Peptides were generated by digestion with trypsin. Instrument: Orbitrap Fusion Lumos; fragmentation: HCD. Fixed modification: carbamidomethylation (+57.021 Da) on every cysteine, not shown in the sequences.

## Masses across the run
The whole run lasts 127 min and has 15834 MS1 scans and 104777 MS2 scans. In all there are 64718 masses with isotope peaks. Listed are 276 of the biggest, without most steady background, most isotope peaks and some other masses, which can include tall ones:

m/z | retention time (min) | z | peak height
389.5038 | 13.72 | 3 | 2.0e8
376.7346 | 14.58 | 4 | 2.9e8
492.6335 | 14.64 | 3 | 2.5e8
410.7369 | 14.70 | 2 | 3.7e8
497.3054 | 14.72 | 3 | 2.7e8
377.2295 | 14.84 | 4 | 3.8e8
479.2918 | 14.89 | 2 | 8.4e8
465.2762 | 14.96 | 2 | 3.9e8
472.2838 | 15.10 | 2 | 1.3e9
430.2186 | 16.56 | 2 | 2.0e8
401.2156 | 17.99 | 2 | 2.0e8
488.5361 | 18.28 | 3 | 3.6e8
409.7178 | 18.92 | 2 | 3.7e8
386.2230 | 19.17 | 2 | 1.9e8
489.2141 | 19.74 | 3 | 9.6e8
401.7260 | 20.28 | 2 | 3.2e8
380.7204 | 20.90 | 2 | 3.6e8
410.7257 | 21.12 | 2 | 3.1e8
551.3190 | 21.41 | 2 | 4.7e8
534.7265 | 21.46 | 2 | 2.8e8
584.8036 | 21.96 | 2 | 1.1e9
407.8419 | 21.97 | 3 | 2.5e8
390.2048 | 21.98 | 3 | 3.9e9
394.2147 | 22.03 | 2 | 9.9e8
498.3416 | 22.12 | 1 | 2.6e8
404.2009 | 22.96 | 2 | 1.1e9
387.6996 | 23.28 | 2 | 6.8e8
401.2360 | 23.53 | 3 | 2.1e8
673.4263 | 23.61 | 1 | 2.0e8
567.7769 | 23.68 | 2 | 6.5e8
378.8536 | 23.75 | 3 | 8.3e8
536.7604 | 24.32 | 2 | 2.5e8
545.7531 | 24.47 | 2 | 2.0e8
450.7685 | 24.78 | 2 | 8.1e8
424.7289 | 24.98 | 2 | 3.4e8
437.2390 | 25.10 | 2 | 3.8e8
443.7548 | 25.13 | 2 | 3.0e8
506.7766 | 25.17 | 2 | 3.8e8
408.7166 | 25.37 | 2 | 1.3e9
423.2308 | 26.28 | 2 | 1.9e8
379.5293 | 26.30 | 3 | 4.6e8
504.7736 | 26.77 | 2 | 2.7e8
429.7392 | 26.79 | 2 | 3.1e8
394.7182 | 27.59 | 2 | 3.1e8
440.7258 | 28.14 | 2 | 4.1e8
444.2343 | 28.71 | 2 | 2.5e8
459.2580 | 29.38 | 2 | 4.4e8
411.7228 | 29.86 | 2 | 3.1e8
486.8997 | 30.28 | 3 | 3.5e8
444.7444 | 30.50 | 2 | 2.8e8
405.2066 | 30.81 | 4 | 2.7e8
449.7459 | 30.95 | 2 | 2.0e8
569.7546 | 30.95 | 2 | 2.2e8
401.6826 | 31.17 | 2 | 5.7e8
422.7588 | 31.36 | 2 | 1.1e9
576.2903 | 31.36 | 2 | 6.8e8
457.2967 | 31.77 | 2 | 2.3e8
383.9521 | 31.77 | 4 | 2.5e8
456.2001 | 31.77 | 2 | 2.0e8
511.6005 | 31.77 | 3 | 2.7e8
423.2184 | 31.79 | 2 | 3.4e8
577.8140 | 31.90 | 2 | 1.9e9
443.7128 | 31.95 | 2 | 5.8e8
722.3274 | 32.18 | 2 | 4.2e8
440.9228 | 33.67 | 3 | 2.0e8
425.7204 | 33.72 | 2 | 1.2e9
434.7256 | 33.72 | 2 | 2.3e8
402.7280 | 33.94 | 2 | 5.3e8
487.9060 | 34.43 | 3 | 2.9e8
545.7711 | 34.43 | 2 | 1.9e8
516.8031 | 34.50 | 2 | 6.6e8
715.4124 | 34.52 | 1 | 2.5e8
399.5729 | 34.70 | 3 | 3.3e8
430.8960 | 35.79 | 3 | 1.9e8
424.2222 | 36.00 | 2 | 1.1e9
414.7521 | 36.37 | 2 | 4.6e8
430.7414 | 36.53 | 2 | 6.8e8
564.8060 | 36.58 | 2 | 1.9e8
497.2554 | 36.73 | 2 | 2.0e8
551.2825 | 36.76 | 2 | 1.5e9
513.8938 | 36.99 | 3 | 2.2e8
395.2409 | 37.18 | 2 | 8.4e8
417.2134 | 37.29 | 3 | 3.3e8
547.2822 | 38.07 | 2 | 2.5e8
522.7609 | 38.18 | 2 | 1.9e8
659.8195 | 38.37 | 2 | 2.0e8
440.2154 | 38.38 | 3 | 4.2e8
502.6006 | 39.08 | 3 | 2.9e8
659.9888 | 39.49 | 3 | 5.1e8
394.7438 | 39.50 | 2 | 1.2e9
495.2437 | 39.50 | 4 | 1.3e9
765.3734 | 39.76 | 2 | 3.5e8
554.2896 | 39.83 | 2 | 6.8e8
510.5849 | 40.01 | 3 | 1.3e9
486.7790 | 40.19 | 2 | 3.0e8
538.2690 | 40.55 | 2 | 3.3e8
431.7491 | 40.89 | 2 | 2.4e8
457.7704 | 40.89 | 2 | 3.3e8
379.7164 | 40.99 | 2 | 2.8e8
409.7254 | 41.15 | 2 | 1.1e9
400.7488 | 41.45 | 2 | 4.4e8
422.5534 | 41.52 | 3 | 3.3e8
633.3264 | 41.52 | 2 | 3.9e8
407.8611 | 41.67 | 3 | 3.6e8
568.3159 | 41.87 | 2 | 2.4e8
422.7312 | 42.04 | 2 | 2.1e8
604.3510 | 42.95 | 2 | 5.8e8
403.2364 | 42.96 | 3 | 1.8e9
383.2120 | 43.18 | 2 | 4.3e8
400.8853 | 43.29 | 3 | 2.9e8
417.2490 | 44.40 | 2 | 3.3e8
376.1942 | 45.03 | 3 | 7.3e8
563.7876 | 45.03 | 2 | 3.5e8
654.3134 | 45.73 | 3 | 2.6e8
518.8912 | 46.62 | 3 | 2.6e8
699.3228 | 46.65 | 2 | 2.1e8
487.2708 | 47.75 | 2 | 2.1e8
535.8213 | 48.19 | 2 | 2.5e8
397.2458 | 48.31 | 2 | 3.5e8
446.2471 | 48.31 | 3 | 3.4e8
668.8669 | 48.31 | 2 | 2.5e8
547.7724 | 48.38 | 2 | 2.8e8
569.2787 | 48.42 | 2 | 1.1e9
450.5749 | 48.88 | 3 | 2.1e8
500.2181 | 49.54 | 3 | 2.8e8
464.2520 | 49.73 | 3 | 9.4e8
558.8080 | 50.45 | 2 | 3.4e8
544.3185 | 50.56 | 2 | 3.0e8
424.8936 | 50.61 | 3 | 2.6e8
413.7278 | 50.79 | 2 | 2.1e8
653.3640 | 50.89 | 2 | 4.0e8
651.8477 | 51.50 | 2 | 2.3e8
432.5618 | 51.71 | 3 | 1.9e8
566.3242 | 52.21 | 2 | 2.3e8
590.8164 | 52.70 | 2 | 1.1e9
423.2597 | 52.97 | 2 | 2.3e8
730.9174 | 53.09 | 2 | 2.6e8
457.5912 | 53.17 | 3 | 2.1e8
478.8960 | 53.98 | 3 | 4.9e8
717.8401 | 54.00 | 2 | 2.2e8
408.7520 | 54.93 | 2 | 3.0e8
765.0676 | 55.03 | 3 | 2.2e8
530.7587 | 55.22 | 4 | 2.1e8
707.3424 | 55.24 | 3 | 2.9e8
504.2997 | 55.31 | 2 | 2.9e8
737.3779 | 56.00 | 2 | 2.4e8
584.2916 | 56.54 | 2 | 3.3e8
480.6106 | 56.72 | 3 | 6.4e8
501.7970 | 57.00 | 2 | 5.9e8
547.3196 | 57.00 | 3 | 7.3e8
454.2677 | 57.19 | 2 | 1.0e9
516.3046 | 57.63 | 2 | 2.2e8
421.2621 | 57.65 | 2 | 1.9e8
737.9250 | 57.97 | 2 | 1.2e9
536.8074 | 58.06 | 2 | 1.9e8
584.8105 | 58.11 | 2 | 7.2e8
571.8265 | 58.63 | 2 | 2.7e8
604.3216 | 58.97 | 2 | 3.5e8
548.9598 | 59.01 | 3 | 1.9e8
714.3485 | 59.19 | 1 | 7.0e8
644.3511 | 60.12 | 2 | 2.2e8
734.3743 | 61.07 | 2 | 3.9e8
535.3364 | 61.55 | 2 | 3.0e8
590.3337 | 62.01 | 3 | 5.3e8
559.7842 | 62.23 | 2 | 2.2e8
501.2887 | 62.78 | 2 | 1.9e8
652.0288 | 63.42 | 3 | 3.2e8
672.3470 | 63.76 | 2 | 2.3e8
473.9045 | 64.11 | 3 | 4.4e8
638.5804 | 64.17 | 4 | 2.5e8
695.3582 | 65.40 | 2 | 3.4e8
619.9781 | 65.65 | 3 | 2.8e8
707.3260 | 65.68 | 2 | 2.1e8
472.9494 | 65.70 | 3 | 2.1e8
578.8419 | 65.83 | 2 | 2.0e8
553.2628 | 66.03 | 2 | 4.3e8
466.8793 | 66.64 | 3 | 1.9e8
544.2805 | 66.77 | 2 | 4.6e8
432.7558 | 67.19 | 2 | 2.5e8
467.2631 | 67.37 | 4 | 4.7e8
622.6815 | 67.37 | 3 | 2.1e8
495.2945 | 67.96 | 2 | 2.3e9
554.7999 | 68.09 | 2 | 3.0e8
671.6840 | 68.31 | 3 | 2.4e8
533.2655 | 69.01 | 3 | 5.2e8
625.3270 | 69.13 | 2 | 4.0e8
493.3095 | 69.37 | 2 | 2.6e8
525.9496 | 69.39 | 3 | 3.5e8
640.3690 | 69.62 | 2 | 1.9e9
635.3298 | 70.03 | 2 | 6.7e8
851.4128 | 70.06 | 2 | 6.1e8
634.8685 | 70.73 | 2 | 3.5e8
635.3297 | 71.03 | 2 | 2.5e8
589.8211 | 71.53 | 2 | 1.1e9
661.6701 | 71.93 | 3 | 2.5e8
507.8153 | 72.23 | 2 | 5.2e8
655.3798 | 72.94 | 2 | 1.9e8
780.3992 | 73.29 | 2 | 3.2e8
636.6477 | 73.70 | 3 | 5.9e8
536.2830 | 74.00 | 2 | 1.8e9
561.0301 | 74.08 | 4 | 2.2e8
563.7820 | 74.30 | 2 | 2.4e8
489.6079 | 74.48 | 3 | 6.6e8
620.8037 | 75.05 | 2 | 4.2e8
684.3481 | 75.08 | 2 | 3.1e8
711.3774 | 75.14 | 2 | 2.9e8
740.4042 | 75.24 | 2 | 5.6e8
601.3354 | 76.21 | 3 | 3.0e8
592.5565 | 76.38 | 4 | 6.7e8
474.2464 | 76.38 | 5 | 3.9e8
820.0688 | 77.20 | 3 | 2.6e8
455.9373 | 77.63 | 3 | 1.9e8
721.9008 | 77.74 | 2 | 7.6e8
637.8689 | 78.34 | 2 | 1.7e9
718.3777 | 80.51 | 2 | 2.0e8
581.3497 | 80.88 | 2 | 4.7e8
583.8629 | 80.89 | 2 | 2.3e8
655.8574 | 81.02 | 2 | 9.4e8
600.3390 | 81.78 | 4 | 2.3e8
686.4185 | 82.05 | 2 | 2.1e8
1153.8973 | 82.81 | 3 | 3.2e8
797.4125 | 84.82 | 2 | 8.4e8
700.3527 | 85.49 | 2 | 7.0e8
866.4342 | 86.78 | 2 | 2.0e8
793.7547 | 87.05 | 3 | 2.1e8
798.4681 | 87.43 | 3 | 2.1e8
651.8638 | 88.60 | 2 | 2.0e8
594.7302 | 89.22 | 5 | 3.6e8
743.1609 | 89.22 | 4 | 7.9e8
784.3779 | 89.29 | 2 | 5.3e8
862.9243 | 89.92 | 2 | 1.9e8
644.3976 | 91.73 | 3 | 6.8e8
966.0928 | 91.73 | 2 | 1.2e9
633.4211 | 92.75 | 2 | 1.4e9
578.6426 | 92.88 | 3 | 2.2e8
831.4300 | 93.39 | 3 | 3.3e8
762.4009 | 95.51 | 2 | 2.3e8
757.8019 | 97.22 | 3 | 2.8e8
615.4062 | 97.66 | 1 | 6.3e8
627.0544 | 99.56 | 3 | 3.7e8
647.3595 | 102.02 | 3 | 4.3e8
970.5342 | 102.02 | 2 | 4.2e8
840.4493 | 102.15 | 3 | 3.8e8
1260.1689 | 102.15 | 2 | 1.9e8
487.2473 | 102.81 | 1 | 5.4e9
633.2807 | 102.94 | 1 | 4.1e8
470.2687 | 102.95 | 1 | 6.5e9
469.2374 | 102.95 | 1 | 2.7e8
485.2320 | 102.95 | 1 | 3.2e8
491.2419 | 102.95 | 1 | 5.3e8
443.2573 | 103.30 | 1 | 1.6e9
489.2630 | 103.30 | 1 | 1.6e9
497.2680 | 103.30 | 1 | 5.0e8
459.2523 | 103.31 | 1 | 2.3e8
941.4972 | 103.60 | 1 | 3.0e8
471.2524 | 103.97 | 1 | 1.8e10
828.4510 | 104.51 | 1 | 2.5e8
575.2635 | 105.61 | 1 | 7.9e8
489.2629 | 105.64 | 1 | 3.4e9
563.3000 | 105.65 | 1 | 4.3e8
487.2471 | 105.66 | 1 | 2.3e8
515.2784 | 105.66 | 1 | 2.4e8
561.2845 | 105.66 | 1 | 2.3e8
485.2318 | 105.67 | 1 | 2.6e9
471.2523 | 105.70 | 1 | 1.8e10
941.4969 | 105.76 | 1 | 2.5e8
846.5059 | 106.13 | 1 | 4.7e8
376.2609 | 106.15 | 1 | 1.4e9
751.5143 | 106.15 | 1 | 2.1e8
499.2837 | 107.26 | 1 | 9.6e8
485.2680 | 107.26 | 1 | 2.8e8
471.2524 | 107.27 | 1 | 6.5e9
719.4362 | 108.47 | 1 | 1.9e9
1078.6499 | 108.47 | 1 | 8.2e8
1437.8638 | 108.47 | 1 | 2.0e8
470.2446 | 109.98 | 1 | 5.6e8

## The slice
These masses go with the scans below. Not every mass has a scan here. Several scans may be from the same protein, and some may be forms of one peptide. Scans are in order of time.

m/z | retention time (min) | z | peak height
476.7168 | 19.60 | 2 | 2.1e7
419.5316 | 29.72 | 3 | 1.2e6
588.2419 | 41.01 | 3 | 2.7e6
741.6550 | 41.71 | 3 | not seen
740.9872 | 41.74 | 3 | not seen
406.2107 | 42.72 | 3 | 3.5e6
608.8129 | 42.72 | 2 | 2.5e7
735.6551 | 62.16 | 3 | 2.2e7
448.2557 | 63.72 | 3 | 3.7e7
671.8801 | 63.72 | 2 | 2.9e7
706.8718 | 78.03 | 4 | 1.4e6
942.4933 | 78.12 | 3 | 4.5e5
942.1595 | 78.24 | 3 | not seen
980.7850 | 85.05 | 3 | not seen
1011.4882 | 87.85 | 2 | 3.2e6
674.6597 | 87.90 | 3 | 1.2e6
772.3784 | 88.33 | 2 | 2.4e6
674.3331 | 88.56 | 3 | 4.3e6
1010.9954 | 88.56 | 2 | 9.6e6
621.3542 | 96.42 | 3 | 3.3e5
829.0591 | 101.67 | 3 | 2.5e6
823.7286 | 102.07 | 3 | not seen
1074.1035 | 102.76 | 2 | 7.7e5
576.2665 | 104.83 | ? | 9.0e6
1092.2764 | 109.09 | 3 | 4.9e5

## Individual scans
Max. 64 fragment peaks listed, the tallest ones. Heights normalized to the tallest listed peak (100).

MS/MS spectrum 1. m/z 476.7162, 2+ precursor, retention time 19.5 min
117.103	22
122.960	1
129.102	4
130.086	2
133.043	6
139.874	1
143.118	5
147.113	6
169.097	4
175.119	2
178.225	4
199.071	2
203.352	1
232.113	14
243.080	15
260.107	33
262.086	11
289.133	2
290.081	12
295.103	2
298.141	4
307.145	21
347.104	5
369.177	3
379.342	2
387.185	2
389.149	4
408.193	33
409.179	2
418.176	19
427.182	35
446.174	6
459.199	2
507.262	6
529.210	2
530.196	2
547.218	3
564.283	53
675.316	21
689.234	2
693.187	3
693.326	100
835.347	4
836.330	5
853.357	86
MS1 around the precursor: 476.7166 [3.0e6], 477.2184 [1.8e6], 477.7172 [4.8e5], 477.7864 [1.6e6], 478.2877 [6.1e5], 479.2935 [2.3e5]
Possible peptides:
1. VCEGVTCK (prob. 99%)
Peaks accounted for:
mz,ion
147.113,y1 +K
307.145,y2 +C
408.193,y3 +T
507.262,y4 +V
564.283,y5 +G
693.326,y6 +E
853.357,y7 +C
427.182,y7++
260.107,b2 +VC
389.149,b3 +E
446.174,b4 +G
129.102,y1-H2O
130.086,y1-NH3
289.133,y2-H2O
675.316,y6-H2O
835.347,y7-H2O
836.330,y7-NH3
418.176,y7-H2O++
232.113,a2
262.086,TC internal
290.081,CE internal
347.104,CEG internal
133.043,imm(C(cam))

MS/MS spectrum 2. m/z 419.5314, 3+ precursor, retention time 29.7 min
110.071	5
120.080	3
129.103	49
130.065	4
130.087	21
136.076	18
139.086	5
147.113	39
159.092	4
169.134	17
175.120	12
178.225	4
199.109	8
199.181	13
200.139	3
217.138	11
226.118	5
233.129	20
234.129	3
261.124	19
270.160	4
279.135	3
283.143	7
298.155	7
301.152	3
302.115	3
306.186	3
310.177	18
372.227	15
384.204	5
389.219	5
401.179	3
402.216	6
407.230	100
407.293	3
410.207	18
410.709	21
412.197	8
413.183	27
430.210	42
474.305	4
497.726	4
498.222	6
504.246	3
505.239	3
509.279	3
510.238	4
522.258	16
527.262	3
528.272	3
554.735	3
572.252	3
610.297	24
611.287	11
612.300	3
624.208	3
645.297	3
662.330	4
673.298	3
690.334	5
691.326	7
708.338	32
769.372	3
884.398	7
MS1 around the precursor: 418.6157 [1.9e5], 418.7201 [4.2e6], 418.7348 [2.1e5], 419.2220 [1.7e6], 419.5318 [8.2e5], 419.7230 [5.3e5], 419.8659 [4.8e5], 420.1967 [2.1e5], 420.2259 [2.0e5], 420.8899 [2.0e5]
Possible peptides:
1. LMQDMEHPQK (prob. 99%)
Peaks accounted for:
mz,ion
147.113,y1 +K
372.227,y3 +PQ
509.279,y4 +H
769.372,y6 +ME
884.398,y7 +D
572.252,y9++ +MQ
129.103,y1-H2O
130.087,y1-NH3
497.726,y8-H2O++
498.222,y8-NH3++
217.138,a2
110.071,imm(H)

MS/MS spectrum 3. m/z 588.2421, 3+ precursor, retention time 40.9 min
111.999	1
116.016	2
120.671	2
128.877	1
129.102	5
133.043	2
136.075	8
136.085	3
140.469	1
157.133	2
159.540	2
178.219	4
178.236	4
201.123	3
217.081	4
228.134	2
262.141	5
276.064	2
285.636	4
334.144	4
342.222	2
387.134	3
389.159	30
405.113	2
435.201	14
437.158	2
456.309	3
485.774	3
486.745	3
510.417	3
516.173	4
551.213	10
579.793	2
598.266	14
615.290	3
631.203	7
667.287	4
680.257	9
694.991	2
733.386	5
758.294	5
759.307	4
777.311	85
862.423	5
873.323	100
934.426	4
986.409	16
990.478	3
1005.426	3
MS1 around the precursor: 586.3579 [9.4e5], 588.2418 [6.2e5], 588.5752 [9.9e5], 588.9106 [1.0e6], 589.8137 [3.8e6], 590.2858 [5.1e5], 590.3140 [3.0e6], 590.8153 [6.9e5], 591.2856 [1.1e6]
Possible peptides:
1. RYDYCDIPECEDK (prob. 99%)
Peaks accounted for:
mz,ion
262.141,y2 +DK
551.213,y4 +CE
680.257,y5 +E
777.311,y6 +P
389.159,y6++
1005.426,y8 +DI
435.201,b3 +RYD
598.266,b4 +Y
758.294,b5 +C
873.323,b6 +D
986.409,b7 +I
129.102,y1-H2O
759.307,y6-H2O
276.064,CD internal
387.134,PEC internal
631.203,PECED internal
133.043,imm(C(cam))
136.075,imm(Y)

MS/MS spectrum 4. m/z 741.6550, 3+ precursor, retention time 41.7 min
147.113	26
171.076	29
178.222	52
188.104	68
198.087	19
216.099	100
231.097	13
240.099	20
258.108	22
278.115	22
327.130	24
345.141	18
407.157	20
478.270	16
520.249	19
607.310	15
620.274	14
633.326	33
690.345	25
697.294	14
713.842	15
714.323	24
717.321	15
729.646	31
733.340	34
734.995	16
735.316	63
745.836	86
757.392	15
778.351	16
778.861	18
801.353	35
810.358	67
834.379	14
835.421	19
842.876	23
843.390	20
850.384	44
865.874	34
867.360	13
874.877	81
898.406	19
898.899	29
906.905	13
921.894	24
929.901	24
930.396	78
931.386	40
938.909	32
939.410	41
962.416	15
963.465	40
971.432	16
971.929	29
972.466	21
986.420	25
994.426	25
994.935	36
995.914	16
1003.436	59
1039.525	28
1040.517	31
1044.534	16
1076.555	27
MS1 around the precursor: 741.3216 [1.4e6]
Possible peptides:
1. NTEQEEGNEM(+15.99)AHEVEMTVK selected as M+2 (prob. 99%)
Peaks accounted for:
mz,ion
147.113,y1 +K
478.270,y4 +MTV
607.310,y5 +E
835.421,y7 +EV
717.321,y12++
745.836,y13++ +G
810.358,y14++ +E
874.877,y15++ +E
938.909,y16++ +Q
1003.436,y17++ +E
216.099,b2 +NT
345.141,b3 +E
713.842,y13-CH4SO++
801.353,y14-H2O++
842.876,y15-CH4SO++
865.874,y15-H2O++
906.905,y16-CH4SO++
929.901,y16-H2O++
930.396,y16-NH3++
971.432,y17-CH4SO++
994.426,y17-H2O++
198.087,b2-H2O
327.130,b3-H2O
188.104,a2
735.316,p-NH3+++
231.097,TE internal
240.099,EQ-H2O internal
258.108,EQ internal
939.410,y16++ isotope
971.929,y17-CH4SO++ isotope
994.935,y17-H2O++ isotope

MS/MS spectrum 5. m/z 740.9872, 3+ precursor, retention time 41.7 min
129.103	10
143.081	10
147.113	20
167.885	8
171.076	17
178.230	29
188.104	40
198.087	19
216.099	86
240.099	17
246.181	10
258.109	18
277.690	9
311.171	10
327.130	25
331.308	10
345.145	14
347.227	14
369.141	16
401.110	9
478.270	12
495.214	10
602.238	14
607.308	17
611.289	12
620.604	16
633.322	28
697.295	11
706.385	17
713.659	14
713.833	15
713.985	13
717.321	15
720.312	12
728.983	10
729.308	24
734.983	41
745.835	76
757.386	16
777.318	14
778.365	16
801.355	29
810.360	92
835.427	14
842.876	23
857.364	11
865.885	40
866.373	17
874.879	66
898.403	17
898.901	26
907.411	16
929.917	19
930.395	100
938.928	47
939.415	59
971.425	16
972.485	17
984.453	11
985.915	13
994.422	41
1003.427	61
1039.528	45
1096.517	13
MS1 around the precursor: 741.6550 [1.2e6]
Possible peptides:
1. NTEQEEGNEM(+15.99)AHEVEMTVK (prob. 99%)
Peaks accounted for:
mz,ion
147.113,y1 +K
246.181,y2 +V
347.227,y3 +T
478.270,y4 +M
607.308,y5 +E
706.385,y6 +V
835.427,y7 +E
972.485,y8 +H
717.321,y12++
745.835,y13++ +G
810.360,y14++ +E
874.879,y15++ +E
1003.427,y17++ +EQ
216.099,b2 +NT
345.145,b3 +E
602.238,b5 +QE
129.103,y1-H2O
713.833,y13-CH4SO++
801.355,y14-H2O++
842.876,y15-CH4SO++
865.885,y15-H2O++
866.373,y15-NH3++
929.917,y16-H2O++
930.395,y16-NH3++
971.425,y17-CH4SO++
994.422,y17-H2O++
198.087,b2-H2O
327.130,b3-H2O
188.104,a2
734.983,p-H2O+++
240.099,EQ-H2O internal
258.109,EQ internal

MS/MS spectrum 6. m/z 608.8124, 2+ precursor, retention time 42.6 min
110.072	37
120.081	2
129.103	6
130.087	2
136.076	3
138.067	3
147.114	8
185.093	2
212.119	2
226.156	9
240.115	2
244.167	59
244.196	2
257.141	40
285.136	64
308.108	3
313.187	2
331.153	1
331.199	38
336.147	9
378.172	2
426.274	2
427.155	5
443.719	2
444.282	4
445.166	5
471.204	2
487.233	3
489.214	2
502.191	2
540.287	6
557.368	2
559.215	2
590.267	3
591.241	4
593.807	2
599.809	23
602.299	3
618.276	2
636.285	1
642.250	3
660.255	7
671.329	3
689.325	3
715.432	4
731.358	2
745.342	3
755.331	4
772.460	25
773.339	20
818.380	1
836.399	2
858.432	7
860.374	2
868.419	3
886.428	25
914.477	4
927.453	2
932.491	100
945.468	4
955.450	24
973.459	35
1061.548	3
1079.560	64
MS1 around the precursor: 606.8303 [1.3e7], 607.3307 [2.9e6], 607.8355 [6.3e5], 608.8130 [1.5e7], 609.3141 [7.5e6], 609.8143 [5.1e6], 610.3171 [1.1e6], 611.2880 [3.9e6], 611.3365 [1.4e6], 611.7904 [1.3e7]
Possible peptides:
1. HFCGGTLISPK (prob. 99%)
Peaks accounted for:
mz,ion
147.114,y1 +K
244.167,y2 +P
331.199,y3 +S
444.282,y4 +I
557.368,y5 +L
715.432,y7 +GT
772.460,y8 +G
932.491,y9 +C
1079.560,y10 +F
540.287,y10++
285.136,b2 +HF
445.166,b3 +C
502.191,b4 +G
559.215,b5 +G
660.255,b6 +T
773.339,b7 +L
886.428,b8 +I
443.719,b8++
973.459,b9 +S
487.233,b9++
129.103,y1-H2O
130.087,y1-NH3
226.156,y2-H2O
313.187,y3-H2O
426.274,y4-H2O
914.477,y9-H2O
1061.548,y10-H2O
427.155,b3-H2O
642.250,b6-H2O
755.331,b7-H2O
378.172,b7-H2O++
868.419,b8-H2O
955.450,b9-H2O
257.141,a2
858.432,a8
945.468,a9
599.809,p-H2O++
185.093,SP internal
308.108,FC internal
110.072,imm(H)
120.081,imm(F)

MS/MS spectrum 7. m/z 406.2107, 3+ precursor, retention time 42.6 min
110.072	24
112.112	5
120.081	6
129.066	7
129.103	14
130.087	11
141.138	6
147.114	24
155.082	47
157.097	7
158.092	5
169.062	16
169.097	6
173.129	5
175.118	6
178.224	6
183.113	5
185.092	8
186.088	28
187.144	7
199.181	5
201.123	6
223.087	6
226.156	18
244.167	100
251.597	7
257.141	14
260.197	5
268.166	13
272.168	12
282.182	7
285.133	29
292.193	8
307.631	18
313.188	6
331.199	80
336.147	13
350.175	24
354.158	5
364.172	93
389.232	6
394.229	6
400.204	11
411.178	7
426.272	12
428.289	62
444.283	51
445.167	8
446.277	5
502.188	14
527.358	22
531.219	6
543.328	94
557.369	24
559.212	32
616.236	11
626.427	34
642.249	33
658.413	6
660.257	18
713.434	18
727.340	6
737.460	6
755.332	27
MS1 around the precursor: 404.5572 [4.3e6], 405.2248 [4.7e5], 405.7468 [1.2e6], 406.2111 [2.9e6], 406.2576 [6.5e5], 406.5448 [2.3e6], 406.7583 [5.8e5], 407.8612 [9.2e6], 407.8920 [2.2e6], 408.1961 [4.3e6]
The same neutral mass as scan 6, in a different charge state and at about the same time. The peaks in common include scan 6's b4, b5, b6, y1, y2, y3, y4 and y5.
Possible peptides:
1. HFCGGTLISPK (prob. 99%)
Peaks accounted for:
mz,ion
147.114,y1 +K
244.167,y2 +P
331.199,y3 +S
444.283,y4 +I
557.369,y5 +L
658.413,y6 +T
285.133,b2 +HF
445.167,b3 +C
223.087,b3++
502.188,b4 +G
251.597,b4++
559.212,b5 +G
660.257,b6 +T
129.103,y1-H2O
130.087,y1-NH3
226.156,y2-H2O
313.188,y3-H2O
157.097,y3-H2O++
426.272,y4-H2O
642.249,b6-H2O
755.332,b7-H2O
257.141,a2
531.219,a5
400.204,p-H2O+++
173.129,IS-CO internal
183.113,IS-H2O internal
185.092,SP internal
201.123,IS internal
110.072,imm(H)
120.081,imm(F)

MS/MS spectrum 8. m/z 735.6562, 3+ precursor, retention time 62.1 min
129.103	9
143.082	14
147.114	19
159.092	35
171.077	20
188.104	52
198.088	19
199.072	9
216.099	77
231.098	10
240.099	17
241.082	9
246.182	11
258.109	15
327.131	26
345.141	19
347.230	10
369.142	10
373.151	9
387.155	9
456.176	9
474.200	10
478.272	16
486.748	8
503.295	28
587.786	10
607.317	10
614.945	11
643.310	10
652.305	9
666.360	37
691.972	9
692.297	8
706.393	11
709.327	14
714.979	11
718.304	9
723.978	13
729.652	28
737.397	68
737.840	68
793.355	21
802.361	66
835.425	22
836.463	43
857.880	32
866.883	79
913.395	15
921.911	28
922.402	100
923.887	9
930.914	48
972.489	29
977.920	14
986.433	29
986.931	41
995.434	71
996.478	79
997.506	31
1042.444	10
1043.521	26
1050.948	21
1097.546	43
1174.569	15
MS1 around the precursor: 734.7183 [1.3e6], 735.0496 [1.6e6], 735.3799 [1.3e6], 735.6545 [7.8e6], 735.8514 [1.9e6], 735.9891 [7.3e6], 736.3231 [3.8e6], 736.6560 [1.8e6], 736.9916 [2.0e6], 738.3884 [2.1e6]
Relative to scan 5, the neutral mass is about 15.99 Da lighter. The peaks in common include that scan's b3, y1, y2, y3, y4, y5, y7 and y8. Moved by the same mass, divided by the ion's charge: scan 5's y12++ to 709.327, y13++ to 737.840, y14++ to 802.361, y15++ to 866.883, y17++ to 995.434.
Possible peptides:
1. NTEQEEGNEMAHEVEMTVK (prob. 99%)
Peaks accounted for:
mz,ion
147.114,y1 +K
246.182,y2 +V
347.230,y3 +T
478.272,y4 +M
607.317,y5 +E
835.425,y7 +EV
972.489,y8 +H
486.748,y8++
1043.521,y9 +A
1174.569,y10 +M
587.786,y10++
652.305,y11++ +E
709.327,y12++ +N
737.840,y13++ +G
802.361,y14++ +E
866.883,y15++ +E
930.914,y16++ +Q
995.434,y17++ +E
216.099,b2 +NT
345.141,b3 +E
129.103,y1-H2O
643.310,y11-H2O++
793.355,y14-H2O++
857.880,y15-H2O++
921.911,y16-H2O++
922.402,y16-NH3++
986.433,y17-H2O++
986.931,y17-NH3++
198.088,b2-H2O
199.072,b2-NH3
327.131,b3-H2O
456.176,b4-NH3
188.104,a2
729.652,p-H2O+++
231.098,TE internal
240.099,EQ-H2O internal
258.109,EQ internal
369.142,EQE-H2O internal
387.155,EQE internal
Probably co-isolated: GEWTCVAYSQLR, charge 2, m/z 735.35; its peaks: b3 373.151, b4 474.200, y4 503.295, y5 666.360, y6 737.397, y7 836.463, y9 1097.546

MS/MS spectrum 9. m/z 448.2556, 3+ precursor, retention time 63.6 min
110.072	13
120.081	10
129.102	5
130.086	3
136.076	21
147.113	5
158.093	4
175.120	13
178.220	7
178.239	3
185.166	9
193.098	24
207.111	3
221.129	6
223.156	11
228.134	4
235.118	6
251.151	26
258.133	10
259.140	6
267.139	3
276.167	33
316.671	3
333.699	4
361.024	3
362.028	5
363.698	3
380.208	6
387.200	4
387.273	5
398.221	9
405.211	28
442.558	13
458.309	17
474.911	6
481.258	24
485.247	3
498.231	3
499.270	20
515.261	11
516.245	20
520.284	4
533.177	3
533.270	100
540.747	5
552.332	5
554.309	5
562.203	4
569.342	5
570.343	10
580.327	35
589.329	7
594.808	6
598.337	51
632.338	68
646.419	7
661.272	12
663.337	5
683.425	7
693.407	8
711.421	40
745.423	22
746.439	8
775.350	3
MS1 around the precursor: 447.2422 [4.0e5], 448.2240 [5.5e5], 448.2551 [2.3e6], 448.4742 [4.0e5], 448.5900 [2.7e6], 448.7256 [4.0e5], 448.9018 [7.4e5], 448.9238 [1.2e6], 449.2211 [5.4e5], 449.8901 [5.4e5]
Possible peptides:
1. HLFTVLVQETR (prob. 99%)
Peaks accounted for:
mz,ion
175.120,y1 +R
276.167,y2 +T
405.211,y3 +E
533.270,y4 +Q
267.139,y4++
632.338,y5 +V
316.671,y5++
745.423,y6 +L
251.151,b2 +HL
398.221,b3 +F
499.270,b4 +T
598.337,b5 +V
711.421,b6 +L
158.093,y1-NH3
259.140,y2-NH3
387.200,y3-H2O
515.261,y4-H2O
516.245,y4-NH3
258.133,y4-H2O++
380.208,b3-H2O
481.258,b4-H2O
580.327,b5-H2O
693.407,b6-H2O
223.156,a2
570.343,a5
228.134,VQ internal
110.072,imm(H)
120.081,imm(F)
Probably co-isolated: VPMMSDPQAVLR, charge 3, m/z 448.57; its peaks: y3 387.273, y4 458.309, b6 661.272, y6 683.425

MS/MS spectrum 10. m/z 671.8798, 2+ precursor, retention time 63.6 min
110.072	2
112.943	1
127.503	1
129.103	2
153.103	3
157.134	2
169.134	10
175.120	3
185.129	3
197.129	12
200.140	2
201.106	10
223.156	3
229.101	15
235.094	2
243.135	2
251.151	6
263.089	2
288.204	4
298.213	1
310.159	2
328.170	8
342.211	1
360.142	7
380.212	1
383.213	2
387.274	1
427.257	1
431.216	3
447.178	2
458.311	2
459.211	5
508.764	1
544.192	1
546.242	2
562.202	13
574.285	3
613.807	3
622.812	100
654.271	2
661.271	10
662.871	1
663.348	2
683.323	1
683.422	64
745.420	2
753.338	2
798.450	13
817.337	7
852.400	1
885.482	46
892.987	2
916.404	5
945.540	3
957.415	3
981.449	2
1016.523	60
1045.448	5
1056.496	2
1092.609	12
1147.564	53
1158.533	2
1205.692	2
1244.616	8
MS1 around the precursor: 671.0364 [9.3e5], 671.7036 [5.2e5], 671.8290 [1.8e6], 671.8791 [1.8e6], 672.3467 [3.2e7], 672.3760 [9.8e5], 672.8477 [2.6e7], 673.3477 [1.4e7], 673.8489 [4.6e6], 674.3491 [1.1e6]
Same neutral mass as scan 9, in a different charge state and at about the same time. Shared peaks include scan 9's b2, y1 and y6.
Possible peptides:
1. HLFTVLVQETR (prob. 90%)
Peaks accounted for:
mz,ion
175.120,y1 +R
745.420,y6
945.540,y8 +TV
1092.609,y9 +F
1205.692,y10 +L
251.151,b2 +HL
380.212,b3-H2O
223.156,a2
662.871,p-H2O++
110.072,imm(H)
Probably co-isolated: VPMMSDPQAVLR, charge 2, m/z 672.35; its peaks: b2 197.129, y2 288.204, b3 328.170, y3 387.274, y4 458.311, b4 459.211, b5 546.242, b6 661.271, y6 683.422, y7 798.450, y8 885.482, b9 957.415, y9 1016.523, b10 1056.496, y10 1147.564, y11 1244.616

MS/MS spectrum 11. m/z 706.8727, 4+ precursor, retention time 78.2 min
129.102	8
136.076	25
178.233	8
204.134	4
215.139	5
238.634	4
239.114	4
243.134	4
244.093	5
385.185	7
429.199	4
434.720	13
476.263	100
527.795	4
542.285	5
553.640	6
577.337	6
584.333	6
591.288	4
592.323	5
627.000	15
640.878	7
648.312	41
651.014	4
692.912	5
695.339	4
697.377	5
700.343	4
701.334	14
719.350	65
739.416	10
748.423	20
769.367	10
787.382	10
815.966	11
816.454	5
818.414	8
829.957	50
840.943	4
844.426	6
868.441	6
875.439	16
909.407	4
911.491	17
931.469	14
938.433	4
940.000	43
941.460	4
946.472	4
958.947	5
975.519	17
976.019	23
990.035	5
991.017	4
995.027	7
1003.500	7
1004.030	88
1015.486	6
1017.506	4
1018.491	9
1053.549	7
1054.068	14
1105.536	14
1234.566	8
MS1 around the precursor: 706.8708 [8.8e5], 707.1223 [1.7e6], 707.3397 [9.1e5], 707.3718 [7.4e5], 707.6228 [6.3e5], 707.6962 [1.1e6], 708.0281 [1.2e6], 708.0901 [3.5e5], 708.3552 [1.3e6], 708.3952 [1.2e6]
Possible peptides:
1. TPAPRPPLSHLLSQYYGAGVAGDPGFR (prob. 99%)
Peaks accounted for:
mz,ion
476.263,y4
238.634,y4++
591.288,y5 +D
648.312,y6 +G
719.350,y7 +A
818.414,y8 +V
875.439,y9 +G
946.472,y10 +A
1003.500,y11 +G
527.795,b10++
584.333,b11++ +L
640.878,b12++ +L
748.423,b14++ +SQ
829.957,b15++ +Y
553.640,b15+++
911.491,b16++ +Y
940.000,b17++ +G
627.000,b17+++
975.519,b18++ +A
1004.030,b19++ +G
701.334,y7-H2O
739.416,b14-H2O++
995.027,b19-H2O++
244.093,AGD internal
136.076,imm(Y)
976.019,b18++ isotope

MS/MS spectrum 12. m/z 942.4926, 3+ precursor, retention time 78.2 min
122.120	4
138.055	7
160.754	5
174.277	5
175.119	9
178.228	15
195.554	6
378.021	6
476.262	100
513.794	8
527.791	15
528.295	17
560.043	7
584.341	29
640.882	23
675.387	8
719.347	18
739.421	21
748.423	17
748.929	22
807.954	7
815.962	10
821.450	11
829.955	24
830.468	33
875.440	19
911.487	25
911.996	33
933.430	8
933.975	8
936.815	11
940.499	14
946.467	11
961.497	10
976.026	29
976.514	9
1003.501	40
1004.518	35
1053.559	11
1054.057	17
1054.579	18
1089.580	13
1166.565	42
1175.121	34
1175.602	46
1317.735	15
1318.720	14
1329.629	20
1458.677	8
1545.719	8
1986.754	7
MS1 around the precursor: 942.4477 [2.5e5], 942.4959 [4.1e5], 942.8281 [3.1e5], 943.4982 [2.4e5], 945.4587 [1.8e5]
Compared with scan 11, this peptide measures about 0.99 Da heavier. Recurring here: that scan's b10++, b11++, b12++, y4, y7, y9, y10 and y11. Moved by the same mass, divided by the ion's charge: that scan's b14++ to 748.929, b16++ to 911.996, b17++ to 940.499, b18++ to 976.026, b19++ to 1004.518.
Possible peptides:
1. TPAPRPPLSHLLSQ(+0.98)YYGAGVAGDPGFR (prob. 70%)
2. TPAPRPPLSHLLSQYYGAGVAGDPGFR selected as M+1 (prob. 20%)
The extra dalton could be deamidation or an isotope peak.
Peaks accounted for under the best match:
mz,ion
175.119,y1 +R
476.262,y4 +PGF
719.347,y7 +AGD
875.440,y9 +GV
946.467,y10 +A
1003.501,y11 +G
1166.565,y12 +Y
1329.629,y13 +Y
1458.677,y14 +Q(+0.98)
1545.719,y15 +S
1054.579,b10
527.791,b10++
584.341,b11++ +L
640.882,b12++ +L
748.929,b14++ +SQ(+0.98)
911.996,b16++ +YY
940.499,b17++ +G
976.026,b18++ +A
1004.518,b19++ +G
1054.057,b20++ +V
1089.580,b21++ +A
1175.602,b23++ +GD
675.387,b13-H2O++
821.450,b15-H2O++
936.815,p-NH3+++
528.295,b10++ isotope

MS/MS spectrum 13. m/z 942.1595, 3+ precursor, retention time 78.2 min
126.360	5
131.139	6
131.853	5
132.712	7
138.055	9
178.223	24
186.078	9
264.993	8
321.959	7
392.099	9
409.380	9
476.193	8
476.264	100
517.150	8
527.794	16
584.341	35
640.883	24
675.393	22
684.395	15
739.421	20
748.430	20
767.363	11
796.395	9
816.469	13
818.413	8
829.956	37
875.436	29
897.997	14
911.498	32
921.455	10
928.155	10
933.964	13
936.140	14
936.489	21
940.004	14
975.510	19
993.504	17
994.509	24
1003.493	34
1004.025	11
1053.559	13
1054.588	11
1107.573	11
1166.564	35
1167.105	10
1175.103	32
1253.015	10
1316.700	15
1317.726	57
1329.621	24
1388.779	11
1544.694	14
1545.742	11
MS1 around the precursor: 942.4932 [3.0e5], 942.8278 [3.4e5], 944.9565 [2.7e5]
The same neutral mass as scan 11, at another charge and at about the same time. Shared peaks include scan 11's b16++, b17++, b18++, b19++, y4, y8, y9 and y11.
Possible peptides:
1. TPAPRPPLSHLLSQYYGAGVAGDPGFR (prob. 90%)
Peaks accounted for:
mz,ion
476.264,y4
818.413,y8
875.436,y9 +G
1003.493,y11 +GA
1166.564,y12 +Y
1329.621,y13 +Y
1544.694,y15 +SQ
1054.588,b10
527.794,b10++
584.341,b11++ +L
640.883,b12++ +L
684.395,b13++ +S
748.430,b14++ +Q
829.956,b15++ +Y
911.498,b16++ +Y
940.004,b17++ +G
975.510,b18++ +A
1004.025,b19++ +G
1053.559,b20++ +V
1175.103,b23++ +AGD
675.393,b13-H2O++
739.421,b14-H2O++
936.140,p-H2O+++
936.489,p-NH3+++

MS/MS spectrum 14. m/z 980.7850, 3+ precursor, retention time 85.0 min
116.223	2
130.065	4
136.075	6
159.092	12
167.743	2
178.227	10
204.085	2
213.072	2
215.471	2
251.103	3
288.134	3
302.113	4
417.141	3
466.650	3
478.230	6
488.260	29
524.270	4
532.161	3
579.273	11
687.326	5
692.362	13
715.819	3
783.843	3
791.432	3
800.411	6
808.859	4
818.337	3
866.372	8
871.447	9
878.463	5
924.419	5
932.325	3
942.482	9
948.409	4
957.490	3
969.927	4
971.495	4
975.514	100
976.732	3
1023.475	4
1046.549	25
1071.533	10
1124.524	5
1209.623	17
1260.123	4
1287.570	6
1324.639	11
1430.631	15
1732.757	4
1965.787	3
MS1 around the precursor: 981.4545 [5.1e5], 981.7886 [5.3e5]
Possible peptides:
1. TWVHYIAAEEDDWDYAPSVLTTSDR (prob. 99%)
Peaks accounted for:
mz,ion
478.230,y4
579.273,y5 +T
692.362,y6 +L
791.432,y7 +V
878.463,y8 +S
975.514,y9 +P
488.260,y9++
1046.549,y10 +A
1209.623,y11 +Y
1324.639,y12 +D
288.134,b2 +TW
524.270,b4 +VH
687.326,b5 +Y
800.411,b6 +I
871.447,b7 +A
942.482,b8 +A
1071.533,b9 +E
1430.631,b12 +EDD
715.819,b12++
808.859,b13++ +W
866.372,b14++ +D
957.490,y9-H2O
302.113,DW internal
417.141,DDW internal
136.075,imm(Y)
159.092,imm(W)

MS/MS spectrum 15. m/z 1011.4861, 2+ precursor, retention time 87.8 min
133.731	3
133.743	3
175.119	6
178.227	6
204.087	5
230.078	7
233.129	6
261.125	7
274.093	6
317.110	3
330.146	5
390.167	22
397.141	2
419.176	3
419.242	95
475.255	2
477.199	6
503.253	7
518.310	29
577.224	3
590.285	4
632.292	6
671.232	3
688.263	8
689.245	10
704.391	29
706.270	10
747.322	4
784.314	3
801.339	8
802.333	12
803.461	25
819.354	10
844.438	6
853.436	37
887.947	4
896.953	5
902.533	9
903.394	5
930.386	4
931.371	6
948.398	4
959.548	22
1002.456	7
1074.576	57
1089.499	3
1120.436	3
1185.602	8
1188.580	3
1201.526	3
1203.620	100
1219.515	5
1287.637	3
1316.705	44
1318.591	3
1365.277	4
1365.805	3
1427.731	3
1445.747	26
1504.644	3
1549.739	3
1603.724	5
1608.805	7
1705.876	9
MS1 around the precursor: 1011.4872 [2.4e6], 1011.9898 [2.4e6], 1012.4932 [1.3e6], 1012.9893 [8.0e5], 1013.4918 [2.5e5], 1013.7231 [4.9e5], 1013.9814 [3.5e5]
Possible peptides:
1. DNSPYEIEN(+0.98)GVVWVPFR (prob. 99%)
Peaks accounted for:
mz,ion
175.119,y1 +R
419.242,y3 +PF
518.310,y4 +V
704.391,y5 +W
803.461,y6 +V
902.533,y7 +V
959.548,y8 +G
1074.576,y9 +N(+0.98)
1203.620,y10 +E
1316.705,y11 +I
1445.747,y12 +E
1608.805,y13 +Y
1705.876,y14 +P
853.436,y14++
896.953,y15++ +S
230.078,b2 +DN
317.110,b3 +S
577.224,b5 +PY
706.270,b6 +E
819.354,b7 +I
948.398,b8 +E
1219.515,b11 +N(+0.98)GV
1318.591,b12 +V
1603.724,b14 +WV
1185.602,y10-H2O
1427.731,y12-H2O
844.438,y14-H2O++
887.947,y15-H2O++
397.141,b4-NH3
688.263,b6-H2O
689.245,b6-NH3
801.339,b7-H2O
802.333,b7-NH3
930.386,b8-H2O
931.371,b8-NH3
233.129,PY-CO internal
261.125,PY internal
390.167,PYE internal
477.199,SPYE internal
503.253,PYEI internal
632.292,PYEIE internal
747.322,PYEIEN(+0.98) internal

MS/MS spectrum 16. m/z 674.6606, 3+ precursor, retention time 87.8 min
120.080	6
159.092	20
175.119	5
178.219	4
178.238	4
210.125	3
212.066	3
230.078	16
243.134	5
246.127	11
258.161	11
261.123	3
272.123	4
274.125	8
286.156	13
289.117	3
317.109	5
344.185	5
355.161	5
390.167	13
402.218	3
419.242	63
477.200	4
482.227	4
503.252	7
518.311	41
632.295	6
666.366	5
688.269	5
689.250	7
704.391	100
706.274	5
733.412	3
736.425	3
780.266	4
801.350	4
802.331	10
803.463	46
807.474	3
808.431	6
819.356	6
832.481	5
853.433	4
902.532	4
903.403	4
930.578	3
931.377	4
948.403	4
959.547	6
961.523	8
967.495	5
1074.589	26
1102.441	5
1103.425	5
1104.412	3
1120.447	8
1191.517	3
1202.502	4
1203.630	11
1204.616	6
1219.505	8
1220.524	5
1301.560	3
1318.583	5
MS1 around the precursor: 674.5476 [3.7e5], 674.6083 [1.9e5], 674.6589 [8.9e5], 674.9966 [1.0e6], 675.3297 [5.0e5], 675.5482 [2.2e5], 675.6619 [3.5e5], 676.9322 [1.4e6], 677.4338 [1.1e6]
The same neutral mass as scan 15, in a different charge state and at about the same time. Shared peaks include that scan's y4, y5, y6, y7, y8, y9, y10 and y14++.
Possible peptides:
1. DNSPYEIEN(+0.98)GVVWVPFR (prob. 99%)
Peaks accounted for:
mz,ion
175.119,y1 +R
419.242,y3 +PF
210.125,y3++
518.311,y4 +V
704.391,y5 +W
803.463,y6 +V
902.532,y7 +V
959.547,y8 +G
1074.589,y9 +N(+0.98)
1203.630,y10 +E
853.433,y14++
230.078,b2 +DN
317.109,b3 +S
706.274,b6 +PYE
819.356,b7 +I
948.403,b8 +E
1120.447,b10 +N(+0.98)G
1219.505,b11 +V
1318.583,b12 +V
402.218,y3-NH3
344.185,y5-NH3++
212.066,b2-H2O
688.269,b6-H2O
689.250,b6-NH3
801.350,b7-H2O
802.331,b7-NH3
931.377,b8-NH3
1102.441,b10-H2O
1103.425,b10-NH3
1202.502,b11-NH3
1301.560,b12-NH3
289.117,a3
1191.517,a11
243.134,EI internal
258.161,VW-CO internal
261.123,PY internal
272.123,N(+0.98)GV internal
286.156,VW internal
390.167,PYE internal
477.200,SPYE internal
503.252,PYEI internal
632.295,PYEIE internal
120.080,imm(F)
159.092,imm(W)

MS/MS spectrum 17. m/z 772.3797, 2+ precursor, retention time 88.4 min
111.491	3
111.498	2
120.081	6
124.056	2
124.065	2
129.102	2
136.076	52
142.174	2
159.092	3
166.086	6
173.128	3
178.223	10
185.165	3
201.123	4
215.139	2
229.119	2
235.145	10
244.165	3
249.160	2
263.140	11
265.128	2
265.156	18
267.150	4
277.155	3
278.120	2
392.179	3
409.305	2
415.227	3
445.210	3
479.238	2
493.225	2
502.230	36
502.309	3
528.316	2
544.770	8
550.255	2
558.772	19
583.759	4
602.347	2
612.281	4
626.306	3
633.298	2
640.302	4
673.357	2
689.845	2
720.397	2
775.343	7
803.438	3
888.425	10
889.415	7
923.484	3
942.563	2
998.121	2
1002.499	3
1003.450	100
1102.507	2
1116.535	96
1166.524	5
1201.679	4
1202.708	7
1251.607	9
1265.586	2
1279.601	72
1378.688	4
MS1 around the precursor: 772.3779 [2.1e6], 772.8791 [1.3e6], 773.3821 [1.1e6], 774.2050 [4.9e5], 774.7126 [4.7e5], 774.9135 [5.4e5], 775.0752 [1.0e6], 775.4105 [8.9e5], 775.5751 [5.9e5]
Possible peptides:
1. NPREDYLDIYVF (prob. 99%)
Peaks accounted for:
mz,ion
166.086,y1 +F
265.156,y2 +V
612.281,b5
775.343,b6 +Y
888.425,b7 +L
1003.450,b8 +D
502.230,b8++
1116.535,b9 +I
558.772,b9++
1279.601,b10 +Y
640.302,b10++
1378.688,b11 +V
689.845,b11++
479.238,b4-H2O
493.225,b8-H2O++
550.255,b9-NH3++
1251.607,a10
201.123,LD-CO internal
229.119,LD internal
235.145,YV-CO internal
249.160,YL-CO internal
263.140,YV internal
277.155,YL internal
120.081,imm(F)
136.076,imm(Y)

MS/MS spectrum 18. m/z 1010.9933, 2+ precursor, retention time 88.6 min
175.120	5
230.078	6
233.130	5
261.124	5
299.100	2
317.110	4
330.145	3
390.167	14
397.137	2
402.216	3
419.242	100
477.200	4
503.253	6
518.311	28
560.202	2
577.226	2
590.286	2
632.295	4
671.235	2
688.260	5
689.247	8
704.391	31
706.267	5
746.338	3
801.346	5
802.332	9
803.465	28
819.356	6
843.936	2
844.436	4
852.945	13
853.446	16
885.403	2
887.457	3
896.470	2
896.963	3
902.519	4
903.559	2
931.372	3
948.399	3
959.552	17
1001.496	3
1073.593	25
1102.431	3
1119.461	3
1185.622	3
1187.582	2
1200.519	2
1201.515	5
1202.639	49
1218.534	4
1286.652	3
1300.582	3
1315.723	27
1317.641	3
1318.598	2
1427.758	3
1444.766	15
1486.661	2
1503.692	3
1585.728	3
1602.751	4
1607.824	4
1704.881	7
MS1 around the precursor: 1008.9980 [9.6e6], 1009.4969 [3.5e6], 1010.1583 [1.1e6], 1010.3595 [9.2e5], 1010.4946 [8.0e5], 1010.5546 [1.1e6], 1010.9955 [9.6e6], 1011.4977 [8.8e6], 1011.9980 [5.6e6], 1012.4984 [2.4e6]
Relative to scan 15, this peptide measures about 0.99 Da lighter. The peaks in common include scan 15's b7, b8, y1, y3, y4, y5, y6 and y8. Shifted by that mass: that scan's b11 to 1218.534, b14 to 1602.751, y9 to 1073.593, y10 to 1202.639, y11 to 1315.723.
Possible peptides:
1. DNSPYEIENGVVWVPFR (prob. 98%)
Peaks accounted for:
mz,ion
175.120,y1 +R
419.242,y3 +PF
518.311,y4 +V
704.391,y5 +W
803.465,y6 +V
959.552,y8 +GV
1073.593,y9 +N
1202.639,y10 +E
1315.723,y11 +I
1444.766,y12 +E
1607.824,y13 +Y
1704.881,y14 +P
852.945,y14++
230.078,b2 +DN
317.110,b3 +S
577.226,b5 +PY
706.267,b6 +E
819.356,b7 +I
948.399,b8 +E
1119.461,b10 +NG
1218.534,b11 +V
1503.692,b13 +VW
1602.751,b14 +V
402.216,y3-NH3
843.936,y14-H2O++
844.436,y14-NH3++
887.457,y15-H2O++
299.100,b3-H2O
397.137,b4-NH3
560.202,b5-NH3
688.260,b6-H2O
689.247,b6-NH3
801.346,b7-H2O
802.332,b7-NH3
931.372,b8-NH3
1102.431,b10-NH3
1200.519,b11-H2O
1201.515,b11-NH3
1300.582,b12-NH3
1486.661,b13-NH3
1585.728,b14-NH3
233.130,PY-CO internal
261.124,PY internal
390.167,PYE internal
477.200,SPYE internal
503.253,PYEI internal
632.295,PYEIE internal
746.338,PYEIEN internal
853.446,y14++ isotope

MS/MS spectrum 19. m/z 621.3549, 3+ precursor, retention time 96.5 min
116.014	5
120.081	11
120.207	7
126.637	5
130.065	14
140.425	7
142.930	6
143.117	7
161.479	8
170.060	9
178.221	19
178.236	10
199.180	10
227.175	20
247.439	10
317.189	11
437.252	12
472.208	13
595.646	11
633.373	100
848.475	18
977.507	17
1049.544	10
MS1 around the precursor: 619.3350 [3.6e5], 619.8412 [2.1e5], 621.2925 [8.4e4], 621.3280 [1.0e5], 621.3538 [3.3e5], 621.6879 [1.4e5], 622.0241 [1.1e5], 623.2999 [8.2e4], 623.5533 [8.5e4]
Possible peptides:
1. LLVLDLFAESQPVYVR (prob. 90%)
Peaks accounted for:
mz,ion
437.252,y3 +YVR
633.373,y5 +PV
317.189,y5++
848.475,y7 +SQ
977.507,y8 +E
227.175,b2 +LL
199.180,a2
120.081,imm(F)

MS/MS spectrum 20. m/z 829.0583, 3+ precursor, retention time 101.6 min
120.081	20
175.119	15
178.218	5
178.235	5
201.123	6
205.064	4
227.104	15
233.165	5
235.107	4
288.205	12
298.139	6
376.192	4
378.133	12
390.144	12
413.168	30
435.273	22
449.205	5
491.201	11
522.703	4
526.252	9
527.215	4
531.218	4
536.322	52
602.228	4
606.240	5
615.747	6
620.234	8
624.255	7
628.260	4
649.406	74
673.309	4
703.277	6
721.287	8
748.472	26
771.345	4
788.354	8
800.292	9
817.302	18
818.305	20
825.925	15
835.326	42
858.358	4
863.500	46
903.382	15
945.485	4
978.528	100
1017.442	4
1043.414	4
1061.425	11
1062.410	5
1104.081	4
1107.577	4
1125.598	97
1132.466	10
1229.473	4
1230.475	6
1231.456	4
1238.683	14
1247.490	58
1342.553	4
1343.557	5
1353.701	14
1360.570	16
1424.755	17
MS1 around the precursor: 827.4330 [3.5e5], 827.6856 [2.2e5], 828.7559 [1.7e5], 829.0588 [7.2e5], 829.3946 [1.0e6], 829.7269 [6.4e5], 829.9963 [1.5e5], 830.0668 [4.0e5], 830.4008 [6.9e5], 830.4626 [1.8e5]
Possible peptides:
1. GM(+15.99)GQTETNPEADLFDDVITFIR (prob. 99%)
Peaks accounted for:
mz,ion
175.119,y1 +R
288.205,y2 +I
435.273,y3 +F
536.322,y4 +T
649.406,y5 +I
748.472,y6 +V
863.500,y7 +D
978.528,y8 +D
1125.598,y9 +F
1238.683,y10 +L
1353.701,y11 +D
1424.755,y12 +A
825.925,y14++ +PE
205.064,b2 +GM(+15.99)
390.144,b4 +GQ
491.201,b5 +T
620.234,b6 +E
721.287,b7 +T
835.326,b8 +N
1061.425,b10 +PE
1132.466,b11 +A
1247.490,b12 +D
1360.570,b13 +L
1107.577,y9-H2O
602.228,b6-H2O
703.277,b7-H2O
818.305,b8-NH3
1043.414,b10-H2O
1229.473,b12-H2O
1230.475,b12-NH3
1342.553,b13-H2O
1343.557,b13-NH3
227.104,PE internal
298.139,PEA internal
378.133,FDD internal
413.168,PEAD internal
526.252,PEADL internal
120.081,imm(F)

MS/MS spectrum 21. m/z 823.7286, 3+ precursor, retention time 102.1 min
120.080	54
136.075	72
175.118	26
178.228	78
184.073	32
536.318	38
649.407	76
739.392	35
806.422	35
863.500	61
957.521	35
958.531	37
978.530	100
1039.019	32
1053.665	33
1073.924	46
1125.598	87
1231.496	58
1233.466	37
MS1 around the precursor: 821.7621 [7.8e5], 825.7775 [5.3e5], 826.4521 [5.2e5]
Compared with scan 20, the neutral mass is about 15.99 Da lighter. Shared peaks include scan 20's y1, y4, y5, y7, y8 and y9. Moved by the same mass: that scan's b12 to 1231.496.
Possible peptides:
1. GMGQTETNPEADLFDDVITFIR (prob. 90%)
Peaks accounted for:
mz,ion
175.118,y1 +R
536.318,y4 +TFI
649.407,y5 +I
863.500,y7 +DV
978.530,y8 +D
1125.598,y9 +F
1231.496,b12
120.080,imm(F)

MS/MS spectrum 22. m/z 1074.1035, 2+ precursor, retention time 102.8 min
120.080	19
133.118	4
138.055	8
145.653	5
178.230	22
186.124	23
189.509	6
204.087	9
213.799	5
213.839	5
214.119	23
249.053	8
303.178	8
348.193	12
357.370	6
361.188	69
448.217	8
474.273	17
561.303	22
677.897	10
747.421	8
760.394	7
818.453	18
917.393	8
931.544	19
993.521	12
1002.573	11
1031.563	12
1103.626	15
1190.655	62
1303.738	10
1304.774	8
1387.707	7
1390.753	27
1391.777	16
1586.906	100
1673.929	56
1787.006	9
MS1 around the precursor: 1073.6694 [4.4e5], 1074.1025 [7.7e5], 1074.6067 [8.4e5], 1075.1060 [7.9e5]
Possible peptides:
1. NVFISPVSISTALAMLSLGAR (prob. 99%)
Peaks accounted for:
mz,ion
303.178,y3 +GAR
747.421,y7
818.453,y8 +A
931.544,y9 +L
1002.573,y10 +A
1103.626,y11 +T
1190.655,y12 +S
1303.738,y13 +I
1390.753,y14 +S
1586.906,y16 +PV
1673.929,y17 +S
1787.006,y18 +I
214.119,b2 +NV
361.188,b3 +F
474.273,b4 +I
561.303,b5 +S
186.124,a2
348.193,FIS internal
120.080,imm(F)

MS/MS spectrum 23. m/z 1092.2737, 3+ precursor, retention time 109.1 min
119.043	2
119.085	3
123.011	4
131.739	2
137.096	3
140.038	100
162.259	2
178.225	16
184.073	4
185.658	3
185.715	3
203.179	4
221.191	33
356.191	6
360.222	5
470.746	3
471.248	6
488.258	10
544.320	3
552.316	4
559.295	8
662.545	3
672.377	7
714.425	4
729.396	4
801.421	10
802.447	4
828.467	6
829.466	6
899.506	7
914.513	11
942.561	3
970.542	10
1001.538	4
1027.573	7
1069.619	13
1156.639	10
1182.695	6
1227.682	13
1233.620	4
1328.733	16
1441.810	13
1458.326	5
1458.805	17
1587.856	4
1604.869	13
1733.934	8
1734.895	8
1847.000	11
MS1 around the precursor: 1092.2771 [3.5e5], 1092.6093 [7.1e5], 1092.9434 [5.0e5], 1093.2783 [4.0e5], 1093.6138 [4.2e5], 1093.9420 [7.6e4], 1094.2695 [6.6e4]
Possible peptides:
1. VGAGAPVYLAAVLEYLTAEILELAGNAARNNK selected as M+3 (prob. 90%)
Peaks accounted for:
mz,ion
1458.805,y27++
356.191,b5
552.316,b7 +PV
828.467,b9 +YL
899.506,b10 +A
970.542,b11 +A
1069.619,b12 +V
1182.695,b13 +L
829.466,b9 isotope

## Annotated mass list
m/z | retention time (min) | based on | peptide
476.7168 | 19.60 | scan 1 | VCEGVTCK
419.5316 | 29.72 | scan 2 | LMQDMEHPQK
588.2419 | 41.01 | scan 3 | RYDYCDIPECEDK
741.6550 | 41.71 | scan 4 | NTEQEEGNEM(+15.99)AHEVEMTVK selected as M+2
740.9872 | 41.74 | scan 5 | NTEQEEGNEM(+15.99)AHEVEMTVK
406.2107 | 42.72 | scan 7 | HFCGGTLISPK
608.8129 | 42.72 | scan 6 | HFCGGTLISPK
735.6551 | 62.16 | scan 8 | NTEQEEGNEMAHEVEMTVK
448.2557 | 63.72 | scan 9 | HLFTVLVQETR
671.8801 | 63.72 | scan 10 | HLFTVLVQETR
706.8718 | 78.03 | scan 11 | TPAPRPPLSHLLSQYYGAGVAGDPGFR
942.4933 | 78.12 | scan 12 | TPAPRPPLSHLLSQ(+0.98)YYGAGVAGDPGFR (uncertain)
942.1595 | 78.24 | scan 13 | TPAPRPPLSHLLSQYYGAGVAGDPGFR
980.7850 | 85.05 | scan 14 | TWVHYIAAEEDDWDYAPSVLTTSDR
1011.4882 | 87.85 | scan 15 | DNSPYEIEN(+0.98)GVVWVPFR
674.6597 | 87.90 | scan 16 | DNSPYEIEN(+0.98)GVVWVPFR
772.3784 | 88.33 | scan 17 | NPREDYLDIYVF
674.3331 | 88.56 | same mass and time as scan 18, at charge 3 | DNSPYEIENGVVWVPFR
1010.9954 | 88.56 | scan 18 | DNSPYEIENGVVWVPFR
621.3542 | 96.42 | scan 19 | LLVLDLFAESQPVYVR
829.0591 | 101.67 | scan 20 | GM(+15.99)GQTETNPEADLFDDVITFIR
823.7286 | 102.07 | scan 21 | GMGQTETNPEADLFDDVITFIR
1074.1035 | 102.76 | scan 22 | NVFISPVSISTALAMLSLGAR
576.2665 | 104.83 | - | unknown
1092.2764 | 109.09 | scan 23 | VGAGAPVYLAAVLEYLTAEILELAGNAARNNK selected as M+3